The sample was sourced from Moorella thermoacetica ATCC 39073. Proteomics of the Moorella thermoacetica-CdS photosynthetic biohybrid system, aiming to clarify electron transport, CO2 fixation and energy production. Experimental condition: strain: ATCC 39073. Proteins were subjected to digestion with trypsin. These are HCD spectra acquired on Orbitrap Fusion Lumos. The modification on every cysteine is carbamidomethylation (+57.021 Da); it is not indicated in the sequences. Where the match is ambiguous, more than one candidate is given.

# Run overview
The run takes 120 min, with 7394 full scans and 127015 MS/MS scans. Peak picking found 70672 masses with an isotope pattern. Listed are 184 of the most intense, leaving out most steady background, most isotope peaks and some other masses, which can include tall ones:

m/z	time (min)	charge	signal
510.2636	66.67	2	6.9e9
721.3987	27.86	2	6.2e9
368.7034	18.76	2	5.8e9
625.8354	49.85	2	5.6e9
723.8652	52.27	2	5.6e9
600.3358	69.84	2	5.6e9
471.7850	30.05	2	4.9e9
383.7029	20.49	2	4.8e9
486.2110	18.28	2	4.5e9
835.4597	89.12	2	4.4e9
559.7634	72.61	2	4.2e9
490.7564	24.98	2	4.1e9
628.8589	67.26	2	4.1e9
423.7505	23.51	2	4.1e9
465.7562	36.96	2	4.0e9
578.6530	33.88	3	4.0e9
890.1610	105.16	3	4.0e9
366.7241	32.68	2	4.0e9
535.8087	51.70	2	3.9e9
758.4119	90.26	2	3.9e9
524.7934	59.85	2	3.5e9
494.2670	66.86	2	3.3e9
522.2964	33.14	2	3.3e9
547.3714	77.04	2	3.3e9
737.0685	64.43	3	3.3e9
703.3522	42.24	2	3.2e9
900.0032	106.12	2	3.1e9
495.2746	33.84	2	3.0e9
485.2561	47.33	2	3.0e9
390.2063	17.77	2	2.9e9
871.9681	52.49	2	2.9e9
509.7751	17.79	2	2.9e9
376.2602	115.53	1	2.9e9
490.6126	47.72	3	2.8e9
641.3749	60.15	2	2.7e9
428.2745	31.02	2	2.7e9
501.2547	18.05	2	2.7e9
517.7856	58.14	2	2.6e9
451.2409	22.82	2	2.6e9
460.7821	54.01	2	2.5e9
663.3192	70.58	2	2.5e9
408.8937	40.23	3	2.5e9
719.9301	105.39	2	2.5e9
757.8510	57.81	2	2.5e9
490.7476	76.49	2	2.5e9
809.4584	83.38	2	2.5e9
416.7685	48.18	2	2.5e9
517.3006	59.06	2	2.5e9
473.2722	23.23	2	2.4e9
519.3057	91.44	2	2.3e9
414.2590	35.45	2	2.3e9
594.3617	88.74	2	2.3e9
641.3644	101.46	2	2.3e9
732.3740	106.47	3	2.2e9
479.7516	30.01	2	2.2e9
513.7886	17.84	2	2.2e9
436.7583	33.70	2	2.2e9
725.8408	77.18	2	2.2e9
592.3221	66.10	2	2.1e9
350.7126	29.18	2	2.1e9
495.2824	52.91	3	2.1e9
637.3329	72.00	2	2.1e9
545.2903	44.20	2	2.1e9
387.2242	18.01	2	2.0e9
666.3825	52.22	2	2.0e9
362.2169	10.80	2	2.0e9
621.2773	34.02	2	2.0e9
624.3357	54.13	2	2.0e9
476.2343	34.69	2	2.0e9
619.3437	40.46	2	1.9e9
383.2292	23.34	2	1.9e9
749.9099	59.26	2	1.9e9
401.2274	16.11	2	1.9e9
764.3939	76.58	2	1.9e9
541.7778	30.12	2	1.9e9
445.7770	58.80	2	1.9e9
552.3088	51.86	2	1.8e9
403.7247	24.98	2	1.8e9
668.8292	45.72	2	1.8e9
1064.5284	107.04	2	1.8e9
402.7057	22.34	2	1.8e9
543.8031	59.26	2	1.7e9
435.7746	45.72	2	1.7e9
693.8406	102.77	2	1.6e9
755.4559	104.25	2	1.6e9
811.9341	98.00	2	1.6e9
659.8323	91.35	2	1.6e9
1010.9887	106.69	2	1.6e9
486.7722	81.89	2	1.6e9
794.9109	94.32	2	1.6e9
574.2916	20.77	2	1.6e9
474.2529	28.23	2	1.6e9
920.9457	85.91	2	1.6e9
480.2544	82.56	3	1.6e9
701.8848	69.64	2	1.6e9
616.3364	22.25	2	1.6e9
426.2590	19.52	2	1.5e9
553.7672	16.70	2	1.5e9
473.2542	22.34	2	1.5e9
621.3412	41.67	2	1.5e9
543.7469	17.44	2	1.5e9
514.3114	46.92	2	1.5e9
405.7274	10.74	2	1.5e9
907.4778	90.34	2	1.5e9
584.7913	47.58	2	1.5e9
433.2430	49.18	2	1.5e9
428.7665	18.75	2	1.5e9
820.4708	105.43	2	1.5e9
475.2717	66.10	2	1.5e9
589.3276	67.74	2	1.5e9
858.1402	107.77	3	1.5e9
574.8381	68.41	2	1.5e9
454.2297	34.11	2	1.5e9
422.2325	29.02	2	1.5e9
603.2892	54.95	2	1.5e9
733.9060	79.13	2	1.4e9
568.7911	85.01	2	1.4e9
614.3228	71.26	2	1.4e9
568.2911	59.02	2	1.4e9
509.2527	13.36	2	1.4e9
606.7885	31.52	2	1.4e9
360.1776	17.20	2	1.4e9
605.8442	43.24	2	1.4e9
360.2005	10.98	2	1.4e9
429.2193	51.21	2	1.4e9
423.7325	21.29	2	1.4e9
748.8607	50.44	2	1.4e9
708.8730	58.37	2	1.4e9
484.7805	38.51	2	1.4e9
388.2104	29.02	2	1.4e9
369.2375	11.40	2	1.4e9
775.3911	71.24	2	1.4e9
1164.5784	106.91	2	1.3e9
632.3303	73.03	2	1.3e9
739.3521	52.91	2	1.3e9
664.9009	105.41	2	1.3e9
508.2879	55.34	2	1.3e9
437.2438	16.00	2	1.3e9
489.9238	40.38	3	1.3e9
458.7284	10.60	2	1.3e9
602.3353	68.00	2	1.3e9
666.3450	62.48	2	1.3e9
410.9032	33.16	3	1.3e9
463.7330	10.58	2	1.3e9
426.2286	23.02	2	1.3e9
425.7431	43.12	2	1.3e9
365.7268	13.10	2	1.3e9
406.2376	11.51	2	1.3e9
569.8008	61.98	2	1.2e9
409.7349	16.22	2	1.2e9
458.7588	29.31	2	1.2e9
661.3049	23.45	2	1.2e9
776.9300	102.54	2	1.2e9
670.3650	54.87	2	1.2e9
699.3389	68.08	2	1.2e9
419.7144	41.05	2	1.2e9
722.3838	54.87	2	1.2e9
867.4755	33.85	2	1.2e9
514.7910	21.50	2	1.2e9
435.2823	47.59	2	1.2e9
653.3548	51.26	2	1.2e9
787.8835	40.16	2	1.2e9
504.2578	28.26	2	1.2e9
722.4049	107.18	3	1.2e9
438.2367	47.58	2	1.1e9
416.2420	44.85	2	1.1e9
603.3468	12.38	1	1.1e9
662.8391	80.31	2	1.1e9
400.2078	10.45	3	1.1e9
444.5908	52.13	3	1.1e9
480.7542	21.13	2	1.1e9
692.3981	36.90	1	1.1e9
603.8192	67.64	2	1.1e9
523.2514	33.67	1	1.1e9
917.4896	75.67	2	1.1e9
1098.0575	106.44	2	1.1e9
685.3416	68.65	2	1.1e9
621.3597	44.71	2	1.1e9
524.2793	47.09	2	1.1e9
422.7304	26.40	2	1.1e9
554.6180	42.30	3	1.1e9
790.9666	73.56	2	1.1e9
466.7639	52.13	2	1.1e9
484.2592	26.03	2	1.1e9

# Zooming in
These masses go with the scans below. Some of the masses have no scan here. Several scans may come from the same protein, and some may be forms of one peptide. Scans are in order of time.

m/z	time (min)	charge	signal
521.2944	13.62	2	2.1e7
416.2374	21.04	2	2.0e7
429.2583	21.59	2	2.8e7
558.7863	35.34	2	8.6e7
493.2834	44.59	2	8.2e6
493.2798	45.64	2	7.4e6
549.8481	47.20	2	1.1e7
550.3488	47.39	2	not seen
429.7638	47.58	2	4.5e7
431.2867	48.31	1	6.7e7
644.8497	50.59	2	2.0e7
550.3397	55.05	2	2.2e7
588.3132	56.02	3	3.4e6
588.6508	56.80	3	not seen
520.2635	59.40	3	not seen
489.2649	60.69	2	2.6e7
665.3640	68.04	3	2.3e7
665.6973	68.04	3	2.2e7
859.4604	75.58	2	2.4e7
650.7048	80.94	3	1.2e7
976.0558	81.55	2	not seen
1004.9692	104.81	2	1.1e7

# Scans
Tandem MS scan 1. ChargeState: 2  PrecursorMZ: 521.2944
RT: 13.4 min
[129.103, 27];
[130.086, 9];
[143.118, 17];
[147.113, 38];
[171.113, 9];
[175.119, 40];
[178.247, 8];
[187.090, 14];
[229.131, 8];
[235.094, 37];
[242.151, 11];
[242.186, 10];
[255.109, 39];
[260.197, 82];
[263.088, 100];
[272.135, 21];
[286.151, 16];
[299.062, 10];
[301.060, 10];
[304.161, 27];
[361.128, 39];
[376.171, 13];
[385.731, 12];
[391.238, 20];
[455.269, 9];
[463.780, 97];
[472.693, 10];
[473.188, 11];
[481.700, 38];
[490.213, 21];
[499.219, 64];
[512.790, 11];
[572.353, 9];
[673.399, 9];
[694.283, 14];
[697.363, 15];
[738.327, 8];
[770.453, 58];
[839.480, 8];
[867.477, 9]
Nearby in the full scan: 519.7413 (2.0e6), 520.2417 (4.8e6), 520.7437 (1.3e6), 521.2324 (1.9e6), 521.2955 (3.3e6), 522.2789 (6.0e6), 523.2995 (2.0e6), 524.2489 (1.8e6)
Ions assigned:
- y1, 175.119
- y2-NH3, 229.131
- AVA internal, 242.151
- b2-NH3, 255.109
- b2, 272.135
- y8^2, 385.731
- y9-NH3^2, 455.269
- y9^2, 463.780
- y7, 673.399
- b7, 697.363
- y8, 770.453
- a9, 839.480
- b9, 867.477
Leading candidate: DRPSAVAVAR, 99%
From: Threonine synthase (Moth_1998, Q2RGZ5)

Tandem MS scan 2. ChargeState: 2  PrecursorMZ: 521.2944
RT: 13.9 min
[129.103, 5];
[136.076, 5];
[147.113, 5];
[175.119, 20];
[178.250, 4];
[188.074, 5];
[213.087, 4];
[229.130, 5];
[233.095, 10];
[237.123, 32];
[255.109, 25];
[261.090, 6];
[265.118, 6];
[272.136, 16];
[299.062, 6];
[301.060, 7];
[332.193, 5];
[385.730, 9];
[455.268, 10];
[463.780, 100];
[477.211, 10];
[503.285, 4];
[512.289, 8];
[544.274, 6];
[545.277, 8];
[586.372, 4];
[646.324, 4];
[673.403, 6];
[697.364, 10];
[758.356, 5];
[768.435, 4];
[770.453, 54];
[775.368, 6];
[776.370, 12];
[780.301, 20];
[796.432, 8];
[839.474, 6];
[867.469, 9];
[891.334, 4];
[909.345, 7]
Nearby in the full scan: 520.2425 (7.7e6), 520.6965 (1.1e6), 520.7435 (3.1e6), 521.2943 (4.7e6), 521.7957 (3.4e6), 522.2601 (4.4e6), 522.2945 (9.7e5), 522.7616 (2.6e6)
Same precursor as scan 1 and at about the same time. Recurring here: scan 1's b2, b7, b9, y1, y7, y8, y8^2 and y9^2.
Ions assigned:
- y1, 175.119
- y2-NH3, 229.130
- b2-NH3, 255.109
- b2, 272.136
- y8^2, 385.730
- y9-NH3^2, 455.268
- y9^2, 463.780
- p-H2O^2, 512.289
- y6, 586.372
- y7, 673.403
- b7, 697.364
- a8, 768.435
- y8, 770.453
- b8, 796.432
- a9, 839.474
- b9, 867.469
Leading candidate: DRPSAVAVAR, 99%
From: Threonine synthase (Moth_1998, Q2RGZ5)

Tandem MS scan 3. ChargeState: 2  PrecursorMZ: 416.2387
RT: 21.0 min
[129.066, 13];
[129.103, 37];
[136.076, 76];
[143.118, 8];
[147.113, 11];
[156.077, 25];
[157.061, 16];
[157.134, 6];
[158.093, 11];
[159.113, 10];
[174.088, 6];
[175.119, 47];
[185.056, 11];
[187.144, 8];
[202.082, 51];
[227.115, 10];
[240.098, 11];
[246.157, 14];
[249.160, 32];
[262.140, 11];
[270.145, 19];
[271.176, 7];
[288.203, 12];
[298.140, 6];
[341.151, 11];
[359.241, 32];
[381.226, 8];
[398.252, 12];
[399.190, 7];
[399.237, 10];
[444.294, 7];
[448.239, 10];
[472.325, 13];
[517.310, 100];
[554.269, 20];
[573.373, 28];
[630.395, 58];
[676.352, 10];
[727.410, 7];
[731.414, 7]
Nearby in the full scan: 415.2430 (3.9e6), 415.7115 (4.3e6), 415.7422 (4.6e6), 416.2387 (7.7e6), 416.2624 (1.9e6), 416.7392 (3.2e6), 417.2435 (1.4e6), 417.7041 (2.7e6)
Ions assigned:
- y1-NH3, 158.093
- a2, 174.088
- y1, 175.119
- b2-NH3, 185.056
- b2, 202.082
- y2-NH3, 271.176
- y2, 288.203
- b3-NH3, 298.140
- y3-H2O, 398.252
- b4-NH3, 399.190
- y3-NH3, 399.237
- y4, 517.310
- y5, 630.395
- y6-NH3, 727.410
Leading candidate: SNITQLR, 80%
From: Threonine synthase (Moth_1998, Q2RGZ5), if the peptide is right

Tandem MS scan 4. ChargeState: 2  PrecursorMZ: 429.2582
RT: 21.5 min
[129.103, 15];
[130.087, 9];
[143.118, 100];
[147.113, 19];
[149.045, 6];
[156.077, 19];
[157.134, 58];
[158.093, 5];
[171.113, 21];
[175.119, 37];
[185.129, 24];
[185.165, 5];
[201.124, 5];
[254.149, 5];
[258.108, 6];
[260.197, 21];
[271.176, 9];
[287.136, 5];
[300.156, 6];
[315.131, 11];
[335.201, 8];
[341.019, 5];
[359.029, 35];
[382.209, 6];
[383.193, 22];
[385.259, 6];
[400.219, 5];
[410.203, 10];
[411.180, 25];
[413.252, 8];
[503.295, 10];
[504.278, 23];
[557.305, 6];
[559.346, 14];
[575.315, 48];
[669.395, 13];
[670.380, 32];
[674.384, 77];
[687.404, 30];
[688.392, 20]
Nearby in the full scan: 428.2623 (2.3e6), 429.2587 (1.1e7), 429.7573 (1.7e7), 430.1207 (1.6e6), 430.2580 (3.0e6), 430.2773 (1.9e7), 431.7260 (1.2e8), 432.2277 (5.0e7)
Ions assigned:
- y1-H2O, 129.103
- y1-NH3, 130.087
- a2, 143.118
- y1, 147.113
- b2, 171.113
- y2, 260.197
- a3, 271.176
- EGI internal, 300.156
- QEG internal, 315.131
- y6-H2O^2, 335.201
- b4-H2O, 410.203
- y5, 559.346
- y6-H2O, 669.395
- y6-NH3, 670.380
- y6, 687.404
Leading candidate: AVQEGIIK, 80%
From: Threonine synthase (Moth_1998, Q2RGZ5), if the peptide is right

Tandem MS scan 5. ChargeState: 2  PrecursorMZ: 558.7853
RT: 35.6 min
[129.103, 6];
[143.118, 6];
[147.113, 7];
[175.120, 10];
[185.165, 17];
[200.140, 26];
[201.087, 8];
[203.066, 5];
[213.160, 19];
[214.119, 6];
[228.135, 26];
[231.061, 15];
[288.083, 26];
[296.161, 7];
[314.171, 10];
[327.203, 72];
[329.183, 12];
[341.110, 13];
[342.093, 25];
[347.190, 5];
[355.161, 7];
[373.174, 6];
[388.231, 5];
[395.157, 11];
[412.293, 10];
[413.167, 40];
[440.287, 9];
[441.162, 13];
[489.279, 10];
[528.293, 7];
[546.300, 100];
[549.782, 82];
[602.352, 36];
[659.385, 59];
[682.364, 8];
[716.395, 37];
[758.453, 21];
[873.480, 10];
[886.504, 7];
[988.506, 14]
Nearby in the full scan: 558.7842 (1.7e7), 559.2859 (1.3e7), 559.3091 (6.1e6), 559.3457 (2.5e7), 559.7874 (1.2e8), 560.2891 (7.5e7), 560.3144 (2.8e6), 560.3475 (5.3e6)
Ions assigned:
- y1-H2O, 129.103
- y1, 147.113
- a2, 203.066
- b2, 231.061
- b3, 288.083
- p-H2O^2, 549.782
- y6, 602.352
- y7, 716.395
- y9, 886.504
Leading candidate: DDGINPTGSLK, 90%
From: Threonine synthase (Moth_1998, Q2RGZ5)

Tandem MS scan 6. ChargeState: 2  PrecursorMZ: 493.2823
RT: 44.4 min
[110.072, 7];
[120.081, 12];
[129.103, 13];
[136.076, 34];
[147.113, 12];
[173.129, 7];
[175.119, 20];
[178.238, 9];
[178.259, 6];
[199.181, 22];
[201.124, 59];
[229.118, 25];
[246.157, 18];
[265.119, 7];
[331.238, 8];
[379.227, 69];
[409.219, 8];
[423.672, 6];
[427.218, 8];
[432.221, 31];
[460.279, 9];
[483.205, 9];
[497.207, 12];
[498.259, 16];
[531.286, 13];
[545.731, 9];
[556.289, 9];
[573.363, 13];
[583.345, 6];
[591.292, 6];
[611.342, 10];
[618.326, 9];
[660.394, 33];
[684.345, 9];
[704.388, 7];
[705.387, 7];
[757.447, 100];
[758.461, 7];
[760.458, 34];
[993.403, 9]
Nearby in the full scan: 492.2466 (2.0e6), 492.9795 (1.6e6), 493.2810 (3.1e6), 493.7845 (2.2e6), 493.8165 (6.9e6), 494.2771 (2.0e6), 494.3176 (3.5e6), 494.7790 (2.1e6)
Ions assigned:
- y1-H2O, 129.103
- y1, 147.113
- a2, 201.124
- b2, 229.118
- y3, 331.238
- y7^2, 379.227
- EPSL internal, 427.218
- y4, 460.279
- PSLEA internal, 498.259
- y5, 573.363
- PSLEAL internal, 611.342
- y6, 660.394
- y7, 757.447
Leading candidate: VEPSLEALK, 99%
From: Threonine synthase (Moth_1998, Q2RGZ5)

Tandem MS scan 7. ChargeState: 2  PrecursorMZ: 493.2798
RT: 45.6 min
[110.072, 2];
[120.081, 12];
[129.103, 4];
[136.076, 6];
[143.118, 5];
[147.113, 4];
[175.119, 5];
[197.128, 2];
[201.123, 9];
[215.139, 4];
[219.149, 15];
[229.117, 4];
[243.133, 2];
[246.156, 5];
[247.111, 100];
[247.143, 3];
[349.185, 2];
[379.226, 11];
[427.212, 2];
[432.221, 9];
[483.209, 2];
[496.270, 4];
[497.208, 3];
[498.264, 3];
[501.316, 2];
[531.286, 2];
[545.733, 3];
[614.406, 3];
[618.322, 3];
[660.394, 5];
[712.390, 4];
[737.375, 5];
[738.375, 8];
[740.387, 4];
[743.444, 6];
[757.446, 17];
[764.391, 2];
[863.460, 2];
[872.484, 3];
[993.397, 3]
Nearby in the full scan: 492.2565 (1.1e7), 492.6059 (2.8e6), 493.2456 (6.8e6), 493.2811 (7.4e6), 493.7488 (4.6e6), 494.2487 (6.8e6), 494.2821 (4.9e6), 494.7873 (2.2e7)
The same precursor as scan 6. The peaks in common include that scan's b2, y1, y6, y7 and y7^2.
Ions assigned:
- y1-H2O, 129.103
- y1, 147.113
- a2, 201.123
- b2, 229.117
- y7^2, 379.226
- y6, 660.394
- y7, 757.446
Leading candidate: VEPSLEALK, 90%
From: Threonine synthase (Moth_1998, Q2RGZ5)

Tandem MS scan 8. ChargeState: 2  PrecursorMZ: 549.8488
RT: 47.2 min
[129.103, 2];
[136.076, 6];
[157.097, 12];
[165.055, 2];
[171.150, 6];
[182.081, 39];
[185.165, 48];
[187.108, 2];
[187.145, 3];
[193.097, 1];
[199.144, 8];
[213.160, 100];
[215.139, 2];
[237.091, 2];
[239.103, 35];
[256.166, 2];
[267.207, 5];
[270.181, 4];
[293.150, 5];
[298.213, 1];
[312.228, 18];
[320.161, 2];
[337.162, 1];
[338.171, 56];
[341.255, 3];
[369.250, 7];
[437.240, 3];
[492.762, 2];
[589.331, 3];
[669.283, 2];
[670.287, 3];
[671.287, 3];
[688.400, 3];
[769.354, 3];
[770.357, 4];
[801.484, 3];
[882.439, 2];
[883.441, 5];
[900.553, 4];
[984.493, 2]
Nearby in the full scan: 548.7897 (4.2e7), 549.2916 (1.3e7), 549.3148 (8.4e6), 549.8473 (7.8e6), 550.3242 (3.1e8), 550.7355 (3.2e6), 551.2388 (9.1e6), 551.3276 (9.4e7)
Ions assigned:
- y1-H2O, 129.103
- a2, 171.150
- b2, 199.144
- b3, 298.213
- y6, 589.331
- y7, 688.400
- y8, 801.484
- y9, 900.553
Leading candidate: VVVLVTGNGLK, 90%
From: Threonine synthase (Moth_1998, Q2RGZ5)

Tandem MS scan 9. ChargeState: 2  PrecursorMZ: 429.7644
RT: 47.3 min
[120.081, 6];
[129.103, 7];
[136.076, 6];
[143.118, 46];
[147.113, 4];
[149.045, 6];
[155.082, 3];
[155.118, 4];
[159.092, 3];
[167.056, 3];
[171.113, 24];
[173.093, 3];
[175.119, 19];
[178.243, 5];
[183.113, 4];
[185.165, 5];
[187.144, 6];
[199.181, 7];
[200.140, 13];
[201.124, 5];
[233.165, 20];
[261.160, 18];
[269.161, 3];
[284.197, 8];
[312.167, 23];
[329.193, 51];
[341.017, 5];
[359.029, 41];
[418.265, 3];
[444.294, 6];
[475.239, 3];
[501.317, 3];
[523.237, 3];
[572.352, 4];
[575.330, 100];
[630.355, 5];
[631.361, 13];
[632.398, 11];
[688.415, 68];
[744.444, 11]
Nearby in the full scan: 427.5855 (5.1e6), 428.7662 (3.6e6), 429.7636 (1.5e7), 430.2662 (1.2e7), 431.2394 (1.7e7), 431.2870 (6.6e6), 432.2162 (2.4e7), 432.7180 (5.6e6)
Ions assigned:
- imm F, 120.081
- a2, 143.118
- PG internal, 155.082
- b2, 171.113
- y1, 175.119
- IF-CO internal, 233.165
- IF internal, 261.160
- b3, 284.197
- y3-NH3, 312.167
- y3, 329.193
- y5, 575.330
- y6, 688.415
Leading candidate: AVIFVPGR, 50%
From: Threonine synthase (Moth_1998, Q2RGZ5), if the peptide is right

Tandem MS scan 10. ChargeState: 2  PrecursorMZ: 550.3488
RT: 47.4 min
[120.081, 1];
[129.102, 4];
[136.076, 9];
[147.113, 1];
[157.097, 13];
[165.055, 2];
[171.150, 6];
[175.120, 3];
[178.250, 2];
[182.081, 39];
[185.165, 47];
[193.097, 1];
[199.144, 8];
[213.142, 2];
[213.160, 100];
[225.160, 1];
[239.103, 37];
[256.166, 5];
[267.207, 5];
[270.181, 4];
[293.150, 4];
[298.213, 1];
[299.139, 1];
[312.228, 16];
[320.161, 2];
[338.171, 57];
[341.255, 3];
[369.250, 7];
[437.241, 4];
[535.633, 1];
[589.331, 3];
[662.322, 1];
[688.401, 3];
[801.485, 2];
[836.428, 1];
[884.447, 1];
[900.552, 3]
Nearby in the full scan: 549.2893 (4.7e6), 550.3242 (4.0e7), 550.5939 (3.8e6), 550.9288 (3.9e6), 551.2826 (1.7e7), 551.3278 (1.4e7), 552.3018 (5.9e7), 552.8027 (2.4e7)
Ions assigned:
- y1-H2O, 129.102
- y1, 147.113
- a2, 171.150
- b2, 199.144
- b3, 298.213
- y6, 589.331
- y7, 688.401
- y8, 801.485
- y9, 900.552
Leading candidate: VVVLVTGNGLK via the M+1 peak, 80%
From: Threonine synthase (Moth_1998, Q2RGZ5), if the peptide is right

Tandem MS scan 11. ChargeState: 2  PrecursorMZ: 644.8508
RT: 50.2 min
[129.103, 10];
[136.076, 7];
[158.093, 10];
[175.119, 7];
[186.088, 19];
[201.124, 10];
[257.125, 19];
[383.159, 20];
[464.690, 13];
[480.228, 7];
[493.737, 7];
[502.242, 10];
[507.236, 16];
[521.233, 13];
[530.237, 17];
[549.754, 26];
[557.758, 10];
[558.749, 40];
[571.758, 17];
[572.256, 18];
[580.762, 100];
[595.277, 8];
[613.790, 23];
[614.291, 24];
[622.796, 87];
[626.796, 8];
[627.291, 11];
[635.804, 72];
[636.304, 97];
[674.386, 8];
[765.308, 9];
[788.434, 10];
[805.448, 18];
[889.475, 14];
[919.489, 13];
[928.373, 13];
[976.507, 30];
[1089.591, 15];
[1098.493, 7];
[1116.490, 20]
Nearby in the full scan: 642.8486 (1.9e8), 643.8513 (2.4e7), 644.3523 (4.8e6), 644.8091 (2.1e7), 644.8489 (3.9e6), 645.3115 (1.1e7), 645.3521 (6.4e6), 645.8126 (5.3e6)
Ions assigned:
- y1-H2O, 129.103
- imm Y, 136.076
- a2, 158.093
- b2, 186.088
- b3, 257.125
- y7-NH3, 788.434
- y7, 805.448
- y8, 919.489
Leading candidate: NAAINPYLVEGK, 90%
From: Threonine synthase (Moth_1998, Q2RGZ5)
Probably mixed in: VTLSTNGTLIDR [z=2] - y1 175.119, b2 201.124, y6 674.386, y8 889.475, y9 976.507, y10 1089.591

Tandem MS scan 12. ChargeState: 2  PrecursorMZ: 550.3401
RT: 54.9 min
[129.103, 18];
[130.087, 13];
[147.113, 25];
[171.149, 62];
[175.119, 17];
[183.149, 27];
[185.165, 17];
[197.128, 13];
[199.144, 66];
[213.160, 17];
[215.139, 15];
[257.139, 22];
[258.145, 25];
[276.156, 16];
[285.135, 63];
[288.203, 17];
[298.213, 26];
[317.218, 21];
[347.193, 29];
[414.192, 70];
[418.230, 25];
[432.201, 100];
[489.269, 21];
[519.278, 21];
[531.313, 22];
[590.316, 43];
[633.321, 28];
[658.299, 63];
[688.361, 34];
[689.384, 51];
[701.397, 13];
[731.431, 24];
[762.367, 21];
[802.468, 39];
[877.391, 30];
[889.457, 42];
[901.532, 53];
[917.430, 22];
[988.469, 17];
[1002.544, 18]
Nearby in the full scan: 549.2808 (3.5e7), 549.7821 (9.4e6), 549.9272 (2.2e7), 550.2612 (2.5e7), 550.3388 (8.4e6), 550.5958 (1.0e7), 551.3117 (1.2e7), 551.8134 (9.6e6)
Compared with scan 8, the neutral mass is about 0.98 Da heavier. The peaks in common include scan 8's b2 and b3. Moved by the same mass: scan 8's y6 to 590.316, y7 to 689.384, y8 to 802.468, y9 to 901.532.
Ions assigned:
- y1-H2O, 129.103
- y1-NH3, 130.087
- y1, 147.113
- a2, 171.149
- b2, 199.144
- VTG internal, 258.145
- b3, 298.213
- y3, 317.218
- y5, 489.269
- y6, 590.316
- y7, 689.384
- y8, 802.468
- y9, 901.532
Leading candidate: VVVLVTGN[+0.9840]GLK, 98%
From: Threonine synthase (Moth_1998, Q2RGZ5)

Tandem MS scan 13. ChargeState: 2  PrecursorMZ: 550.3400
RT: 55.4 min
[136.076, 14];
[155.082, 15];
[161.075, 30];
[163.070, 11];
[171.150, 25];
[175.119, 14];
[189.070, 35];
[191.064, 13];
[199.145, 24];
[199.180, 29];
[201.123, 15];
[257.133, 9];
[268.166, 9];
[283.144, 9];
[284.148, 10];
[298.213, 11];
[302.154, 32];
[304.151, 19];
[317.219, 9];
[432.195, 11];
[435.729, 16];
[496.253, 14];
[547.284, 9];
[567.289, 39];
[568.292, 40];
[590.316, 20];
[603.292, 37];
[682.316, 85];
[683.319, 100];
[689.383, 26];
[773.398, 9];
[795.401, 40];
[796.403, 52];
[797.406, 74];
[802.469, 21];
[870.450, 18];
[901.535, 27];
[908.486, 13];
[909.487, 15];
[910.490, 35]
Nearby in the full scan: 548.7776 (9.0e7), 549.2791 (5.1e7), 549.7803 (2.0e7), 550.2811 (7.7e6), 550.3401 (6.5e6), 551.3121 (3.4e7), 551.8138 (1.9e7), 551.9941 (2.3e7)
Same precursor as scan 12 and at about the same time. The peaks in common include scan 12's b2, b3, y3, y6, y7, y8 and y9.
Ions assigned:
- a2, 171.150
- b2, 199.145
- b3, 298.213
- y3, 317.219
- y6, 590.316
- y7, 689.383
- y8, 802.469
- y9, 901.535
Leading candidate: VVVLVTGN[+0.9840]GLK, 95%
From: Threonine synthase (Moth_1998, Q2RGZ5)

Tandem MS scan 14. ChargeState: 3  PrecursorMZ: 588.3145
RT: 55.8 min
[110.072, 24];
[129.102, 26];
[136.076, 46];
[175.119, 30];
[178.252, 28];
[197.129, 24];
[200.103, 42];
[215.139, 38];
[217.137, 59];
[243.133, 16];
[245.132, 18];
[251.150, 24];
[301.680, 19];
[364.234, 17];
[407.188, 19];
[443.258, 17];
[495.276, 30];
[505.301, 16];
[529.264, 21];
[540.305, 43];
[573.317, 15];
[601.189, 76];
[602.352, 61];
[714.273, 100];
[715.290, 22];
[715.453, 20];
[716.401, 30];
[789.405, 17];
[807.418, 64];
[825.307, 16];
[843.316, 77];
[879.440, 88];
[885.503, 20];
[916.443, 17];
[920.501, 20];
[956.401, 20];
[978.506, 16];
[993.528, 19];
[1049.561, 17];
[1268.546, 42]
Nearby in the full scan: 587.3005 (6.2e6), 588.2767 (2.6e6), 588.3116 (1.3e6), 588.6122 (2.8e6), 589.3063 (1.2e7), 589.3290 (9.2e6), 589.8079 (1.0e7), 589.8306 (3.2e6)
Ions assigned:
- y1-H2O, 129.102
- imm Y, 136.076
- a2, 215.139
- b2, 243.133
- y6^2, 301.680
- y5, 505.301
- y6, 602.352
- y7, 716.401
- b8-H2O, 916.443
Leading candidate: ELYIKDDGINPTGSLK, 90%
From: Threonine synthase (Moth_1998, Q2RGZ5)

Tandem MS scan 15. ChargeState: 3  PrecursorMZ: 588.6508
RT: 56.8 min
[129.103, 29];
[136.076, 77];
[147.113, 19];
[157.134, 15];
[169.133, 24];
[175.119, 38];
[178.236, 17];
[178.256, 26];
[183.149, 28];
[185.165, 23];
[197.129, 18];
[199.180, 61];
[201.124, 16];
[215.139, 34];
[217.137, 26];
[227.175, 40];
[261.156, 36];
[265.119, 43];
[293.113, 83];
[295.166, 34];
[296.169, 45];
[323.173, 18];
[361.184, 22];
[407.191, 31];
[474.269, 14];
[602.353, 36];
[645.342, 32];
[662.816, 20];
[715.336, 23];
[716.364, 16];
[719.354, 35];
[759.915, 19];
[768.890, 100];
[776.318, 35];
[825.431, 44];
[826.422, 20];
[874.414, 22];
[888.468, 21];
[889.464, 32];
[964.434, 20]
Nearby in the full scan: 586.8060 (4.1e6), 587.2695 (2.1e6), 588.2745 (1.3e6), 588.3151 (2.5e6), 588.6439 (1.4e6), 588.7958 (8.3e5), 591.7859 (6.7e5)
Ions assigned:
- y1-H2O, 129.103
- imm Y, 136.076
- y1, 147.113
- a2, 215.139
- y6, 602.353
Leading candidate: ELYIKDDGINPTGSLK via the M+1 peak, 55%
From: Threonine synthase (Moth_1998, Q2RGZ5), if the peptide is right

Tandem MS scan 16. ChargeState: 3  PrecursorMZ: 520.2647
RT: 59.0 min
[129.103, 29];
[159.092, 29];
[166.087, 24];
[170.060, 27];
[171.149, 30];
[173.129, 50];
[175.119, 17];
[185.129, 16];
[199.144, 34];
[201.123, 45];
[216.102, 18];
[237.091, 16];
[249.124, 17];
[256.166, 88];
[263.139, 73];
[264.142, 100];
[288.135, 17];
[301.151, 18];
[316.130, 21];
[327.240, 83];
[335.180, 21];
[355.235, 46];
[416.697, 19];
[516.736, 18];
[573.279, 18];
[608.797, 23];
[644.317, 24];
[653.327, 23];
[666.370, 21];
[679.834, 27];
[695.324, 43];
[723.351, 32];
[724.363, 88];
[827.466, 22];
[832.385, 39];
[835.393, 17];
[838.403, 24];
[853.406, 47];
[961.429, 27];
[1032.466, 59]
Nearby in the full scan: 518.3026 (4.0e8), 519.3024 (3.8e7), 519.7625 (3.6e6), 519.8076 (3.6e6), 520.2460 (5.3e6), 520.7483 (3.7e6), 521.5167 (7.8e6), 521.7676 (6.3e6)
Ions assigned:
- imm W, 159.092
- a2, 173.129
- y1, 175.119
- b2, 201.123
- AAI internal, 256.166
- SAAA internal, 301.151
- y6^2, 416.697
- y8^2, 516.736
- y9^2, 573.279
- y10^2, 608.797
- y11^2, 644.317
- y12^2, 679.834
- y5, 695.324
- y13^2, 723.351
- y6, 832.385
- y7, 961.429
- y8, 1032.466
Leading candidate: LSAAAIAEHGWYNR, 99%
From: Threonine synthase (Moth_1998, Q2RGZ5)

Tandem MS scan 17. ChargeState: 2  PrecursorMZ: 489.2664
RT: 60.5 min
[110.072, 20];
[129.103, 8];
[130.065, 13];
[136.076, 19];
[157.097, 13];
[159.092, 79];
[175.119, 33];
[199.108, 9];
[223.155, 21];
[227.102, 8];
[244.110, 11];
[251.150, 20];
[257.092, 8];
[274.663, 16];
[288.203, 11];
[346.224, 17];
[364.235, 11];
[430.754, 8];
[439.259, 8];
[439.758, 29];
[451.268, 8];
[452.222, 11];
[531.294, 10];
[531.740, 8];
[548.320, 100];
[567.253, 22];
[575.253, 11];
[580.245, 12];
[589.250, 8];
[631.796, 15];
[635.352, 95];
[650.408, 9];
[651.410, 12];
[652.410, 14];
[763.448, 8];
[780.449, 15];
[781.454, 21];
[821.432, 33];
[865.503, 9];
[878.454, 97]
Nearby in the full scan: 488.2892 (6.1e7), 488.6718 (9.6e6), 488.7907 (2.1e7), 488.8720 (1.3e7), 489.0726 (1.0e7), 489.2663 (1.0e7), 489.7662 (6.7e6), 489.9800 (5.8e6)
Ions assigned:
- a2, 129.103
- imm Y, 136.076
- b2, 157.097
- imm W, 159.092
- y1, 175.119
- GW internal, 244.110
- y4^2, 274.663
- y3, 451.268
- y4-NH3, 531.294
- y4, 548.320
- y5, 635.352
- y6, 821.432
- y7, 878.454
Leading candidate: VGWSPLYR, 99%
From: Threonine synthase (Moth_1998, Q2RGZ5)

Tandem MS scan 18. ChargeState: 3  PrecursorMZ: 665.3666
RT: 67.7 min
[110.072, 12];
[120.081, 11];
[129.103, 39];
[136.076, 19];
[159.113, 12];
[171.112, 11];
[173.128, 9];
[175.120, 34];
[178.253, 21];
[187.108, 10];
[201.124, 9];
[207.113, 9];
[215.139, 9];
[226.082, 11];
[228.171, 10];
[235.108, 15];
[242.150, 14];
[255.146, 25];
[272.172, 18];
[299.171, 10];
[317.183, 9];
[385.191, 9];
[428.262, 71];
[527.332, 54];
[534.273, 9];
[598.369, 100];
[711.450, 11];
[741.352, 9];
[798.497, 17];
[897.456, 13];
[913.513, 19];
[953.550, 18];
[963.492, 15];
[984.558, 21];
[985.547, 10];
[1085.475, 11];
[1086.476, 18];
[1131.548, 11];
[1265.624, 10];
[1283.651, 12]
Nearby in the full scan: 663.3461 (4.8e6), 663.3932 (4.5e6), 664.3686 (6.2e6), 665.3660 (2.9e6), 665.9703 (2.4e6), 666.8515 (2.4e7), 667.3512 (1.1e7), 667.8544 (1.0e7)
Ions assigned:
- AV internal, 171.112
- SI-CO internal, 173.128
- y1, 175.120
- SI internal, 201.124
- TL internal, 215.139
- b2, 228.171
- y2-NH3, 255.146
- y2, 272.172
- y4, 428.262
- y5, 527.332
- y6, 598.369
- y7, 711.450
- y8, 798.497
- b8, 897.456
- y9, 913.513
- y10, 984.558
- b12-H2O, 1265.624
- b12, 1283.651
Leading candidate: VKPMPENTLADSIAVGVPR, 98%
From: Threonine synthase (Moth_1998, Q2RGZ5)

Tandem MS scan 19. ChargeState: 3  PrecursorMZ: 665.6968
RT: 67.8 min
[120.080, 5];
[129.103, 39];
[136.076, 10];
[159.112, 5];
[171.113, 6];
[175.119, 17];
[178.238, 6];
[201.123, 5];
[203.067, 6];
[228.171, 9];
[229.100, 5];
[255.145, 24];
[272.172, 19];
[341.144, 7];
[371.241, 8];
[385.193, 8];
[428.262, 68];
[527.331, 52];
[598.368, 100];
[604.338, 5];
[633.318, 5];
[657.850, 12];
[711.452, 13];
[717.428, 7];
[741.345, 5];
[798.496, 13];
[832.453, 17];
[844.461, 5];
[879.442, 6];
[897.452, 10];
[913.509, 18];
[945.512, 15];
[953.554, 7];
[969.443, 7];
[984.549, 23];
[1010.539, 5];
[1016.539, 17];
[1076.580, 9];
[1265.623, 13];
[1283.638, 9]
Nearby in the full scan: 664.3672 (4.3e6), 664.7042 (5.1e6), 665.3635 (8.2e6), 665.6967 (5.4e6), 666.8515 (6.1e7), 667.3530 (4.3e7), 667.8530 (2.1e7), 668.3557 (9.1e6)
Ions assigned:
- AV internal, 171.113
- y1, 175.119
- SI internal, 201.123
- DS internal, 203.067
- b2, 228.171
- PM internal, 229.100
- y2-NH3, 255.145
- y2, 272.172
- PEN internal, 341.144
- y3, 371.241
- y4, 428.262
- y5, 527.331
- y6, 598.368
- b12-H2O^2, 633.318
- y7, 711.452
- b8-H2O, 879.442
- b8, 897.452
- y9, 913.509
- y10, 984.549
- b9, 1010.539
- b12-H2O, 1265.623
- b12, 1283.638
Leading candidate: VKPMPENTLADSIAVGVPR via the M+1 peak, 98%
From: Threonine synthase (Moth_1998, Q2RGZ5)

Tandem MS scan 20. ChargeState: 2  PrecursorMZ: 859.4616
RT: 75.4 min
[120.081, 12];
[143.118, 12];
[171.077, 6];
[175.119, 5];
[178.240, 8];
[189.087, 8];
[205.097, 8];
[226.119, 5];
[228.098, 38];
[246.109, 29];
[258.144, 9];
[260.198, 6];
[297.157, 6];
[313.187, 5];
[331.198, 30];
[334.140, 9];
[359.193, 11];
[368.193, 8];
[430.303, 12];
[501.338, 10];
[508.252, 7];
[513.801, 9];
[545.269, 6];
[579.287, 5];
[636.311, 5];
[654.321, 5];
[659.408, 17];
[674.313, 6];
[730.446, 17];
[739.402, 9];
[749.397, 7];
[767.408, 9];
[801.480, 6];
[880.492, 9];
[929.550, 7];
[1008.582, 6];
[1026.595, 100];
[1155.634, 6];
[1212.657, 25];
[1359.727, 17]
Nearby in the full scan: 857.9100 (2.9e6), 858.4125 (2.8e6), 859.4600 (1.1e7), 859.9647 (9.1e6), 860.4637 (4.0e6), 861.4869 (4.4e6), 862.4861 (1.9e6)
Ions assigned:
- imm F, 120.081
- b2-H2O, 171.077
- b2, 189.087
- FG internal, 205.097
- PAG internal, 226.119
- b3-H2O, 228.098
- b3, 246.109
- SGI internal, 258.144
- y2, 260.198
- PAGA internal, 297.157
- a4, 331.198
- FGE internal, 334.140
- b4, 359.193
- PAGAA internal, 368.193
- y4, 430.303
- y5, 501.338
- y12^2, 513.801
- b6-H2O, 545.269
- y7, 659.408
- b7-H2O, 674.313
- y8, 730.446
- y9, 801.480
- y11, 929.550
- y12-H2O, 1008.582
- y12, 1026.595
- y13, 1155.634
- y14, 1212.657
- y15, 1359.727
Leading candidate: TSGIFGEPAGAAGTAGLIK, 99%
From: Threonine synthase (Moth_1998, Q2RGZ5)

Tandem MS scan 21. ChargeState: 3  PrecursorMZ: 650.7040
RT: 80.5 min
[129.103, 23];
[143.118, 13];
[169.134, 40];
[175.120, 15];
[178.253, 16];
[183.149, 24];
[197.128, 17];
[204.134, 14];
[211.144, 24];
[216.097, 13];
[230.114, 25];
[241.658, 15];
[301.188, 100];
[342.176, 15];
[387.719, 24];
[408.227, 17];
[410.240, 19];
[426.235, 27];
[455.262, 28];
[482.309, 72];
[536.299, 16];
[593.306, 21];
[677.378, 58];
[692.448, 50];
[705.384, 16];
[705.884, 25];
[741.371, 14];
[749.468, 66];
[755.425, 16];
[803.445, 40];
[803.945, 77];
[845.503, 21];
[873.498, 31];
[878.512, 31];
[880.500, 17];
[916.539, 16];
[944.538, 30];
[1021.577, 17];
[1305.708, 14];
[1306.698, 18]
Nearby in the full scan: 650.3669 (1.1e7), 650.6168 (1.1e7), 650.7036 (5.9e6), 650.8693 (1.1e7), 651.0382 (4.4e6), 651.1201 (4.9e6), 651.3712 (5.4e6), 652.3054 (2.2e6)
Ions assigned:
- y1, 175.120
- y4^2, 241.658
- b6^2, 387.719
- y4, 482.309
- b5, 677.378
- y6, 692.448
- y7, 749.468
- a7, 845.503
- b7, 873.498
- y8, 878.512
- a8, 916.539
- b8, 944.538
Leading candidate: YRPFLPVAQEGPLPPLR, 99%
From: Threonine synthase (Moth_1998, Q2RGZ5)
Probably mixed in: VGNALPLSQIPVGTMVHNVELKPGK [z=4] - y2 204.134, y3 301.188, b4 342.176, b5 455.262, y9 1021.577

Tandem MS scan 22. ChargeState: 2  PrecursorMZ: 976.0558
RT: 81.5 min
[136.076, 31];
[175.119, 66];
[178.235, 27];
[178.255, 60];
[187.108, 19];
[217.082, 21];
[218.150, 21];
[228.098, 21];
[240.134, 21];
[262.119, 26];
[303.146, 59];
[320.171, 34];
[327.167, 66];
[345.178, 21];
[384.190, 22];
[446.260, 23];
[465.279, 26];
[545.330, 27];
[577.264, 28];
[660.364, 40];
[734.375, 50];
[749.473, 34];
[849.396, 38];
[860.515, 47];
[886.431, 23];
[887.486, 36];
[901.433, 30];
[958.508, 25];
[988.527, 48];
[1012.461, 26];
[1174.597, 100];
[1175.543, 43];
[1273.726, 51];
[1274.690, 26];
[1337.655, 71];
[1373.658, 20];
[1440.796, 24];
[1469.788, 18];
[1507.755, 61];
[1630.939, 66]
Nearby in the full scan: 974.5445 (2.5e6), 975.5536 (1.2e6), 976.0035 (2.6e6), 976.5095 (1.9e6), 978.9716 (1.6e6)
Ions assigned:
- imm Y, 136.076
- y1, 175.119
- b2-NH3, 303.146
- b2, 320.171
- y4-NH3, 465.279
- y7, 749.473
- y8-H2O, 860.515
- y12, 1273.726
- y15, 1630.939
Leading candidate: YRPFLPVAQEGPLPPLR via the M+1 peak, 80%
From: Threonine synthase (Moth_1998, Q2RGZ5), if the peptide is right

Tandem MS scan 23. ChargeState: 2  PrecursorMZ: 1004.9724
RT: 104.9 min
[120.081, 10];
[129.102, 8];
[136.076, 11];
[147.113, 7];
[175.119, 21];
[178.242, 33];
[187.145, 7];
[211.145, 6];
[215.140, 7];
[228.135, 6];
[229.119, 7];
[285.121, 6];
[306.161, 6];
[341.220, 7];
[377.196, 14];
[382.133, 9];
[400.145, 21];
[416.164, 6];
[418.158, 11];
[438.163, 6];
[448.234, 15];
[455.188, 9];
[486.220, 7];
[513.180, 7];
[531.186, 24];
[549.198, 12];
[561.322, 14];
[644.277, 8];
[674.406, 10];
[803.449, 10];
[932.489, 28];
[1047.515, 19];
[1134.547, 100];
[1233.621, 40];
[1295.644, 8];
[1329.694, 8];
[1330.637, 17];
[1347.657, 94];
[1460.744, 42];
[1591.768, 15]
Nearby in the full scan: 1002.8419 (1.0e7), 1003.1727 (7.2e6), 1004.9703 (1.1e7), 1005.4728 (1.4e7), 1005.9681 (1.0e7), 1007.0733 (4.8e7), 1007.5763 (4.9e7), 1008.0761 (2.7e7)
Ions assigned:
- y1, 175.119
- IN internal, 228.135
- y2, 306.161
- y3, 377.196
- b5-H2O, 400.145
- b5, 418.158
- y4, 448.234
- b6-H2O, 531.186
- b6, 549.198
- y5, 561.322
- b7-H2O, 644.277
- y6, 674.406
- y7, 803.449
- y8, 932.489
- y9, 1047.515
- y10, 1134.547
- y11, 1233.621
- y12-NH3, 1330.637
- y12, 1347.657
- y13, 1460.744
- y14, 1591.768
Leading candidate: DSGGTMINVSDEEILAAMR, 99%
From: Threonine synthase (Moth_1998, Q2RGZ5)

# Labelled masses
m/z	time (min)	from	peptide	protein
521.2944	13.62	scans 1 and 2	DRPSAVAVAR	Threonine synthase (Q2RGZ5)
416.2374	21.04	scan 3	SNITQLR (uncertain)	Threonine synthase (Q2RGZ5), if the peptide is right
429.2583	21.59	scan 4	AVQEGIIK (uncertain)	Threonine synthase (Q2RGZ5), if the peptide is right
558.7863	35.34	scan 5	DDGINPTGSLK	Threonine synthase (Q2RGZ5)
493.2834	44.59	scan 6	VEPSLEALK	Threonine synthase (Q2RGZ5)
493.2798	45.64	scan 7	VEPSLEALK	Threonine synthase (Q2RGZ5)
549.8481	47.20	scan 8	VVVLVTGNGLK	Threonine synthase (Q2RGZ5)
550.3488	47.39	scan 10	VVVLVTGNGLK via the M+1 peak (uncertain)	Threonine synthase (Q2RGZ5), if the peptide is right
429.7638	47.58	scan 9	AVIFVPGR (uncertain)	Threonine synthase (Q2RGZ5), if the peptide is right
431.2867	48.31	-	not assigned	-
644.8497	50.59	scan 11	NAAINPYLVEGK	Threonine synthase (Q2RGZ5)
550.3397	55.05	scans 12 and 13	VVVLVTGN[+0.9840]GLK	Threonine synthase (Q2RGZ5)
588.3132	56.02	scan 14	ELYIKDDGINPTGSLK	Threonine synthase (Q2RGZ5)
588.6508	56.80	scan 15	ELYIKDDGINPTGSLK via the M+1 peak (uncertain)	Threonine synthase (Q2RGZ5), if the peptide is right
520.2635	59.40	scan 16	LSAAAIAEHGWYNR	Threonine synthase (Q2RGZ5)
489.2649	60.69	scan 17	VGWSPLYR	Threonine synthase (Q2RGZ5)
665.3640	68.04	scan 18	VKPMPENTLADSIAVGVPR	Threonine synthase (Q2RGZ5)
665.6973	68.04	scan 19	VKPMPENTLADSIAVGVPR via the M+1 peak	Threonine synthase (Q2RGZ5)
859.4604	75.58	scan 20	TSGIFGEPAGAAGTAGLIK	Threonine synthase (Q2RGZ5)
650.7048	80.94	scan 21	YRPFLPVAQEGPLPPLR	Threonine synthase (Q2RGZ5)
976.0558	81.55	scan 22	YRPFLPVAQEGPLPPLR via the M+1 peak (uncertain)	Threonine synthase (Q2RGZ5), if the peptide is right
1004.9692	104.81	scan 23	DSGGTMINVSDEEILAAMR	Threonine synthase (Q2RGZ5)

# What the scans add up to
- Scans 1, 2, 5, 6, 7, 8, 11, 12, 13, 14, 16, 17, 18, 19, 20, 21 and 23: 12 peptides of Threonine synthase (Moth_1998, Q2RGZ5). These scans cover residues 64-88, 100-125, 193-218, 290-308, 319-337, 342-360, 373-383 and 398-406 of its 414 residues. Scans 3, 4, 9, 10, 15 and 22 may belong here too.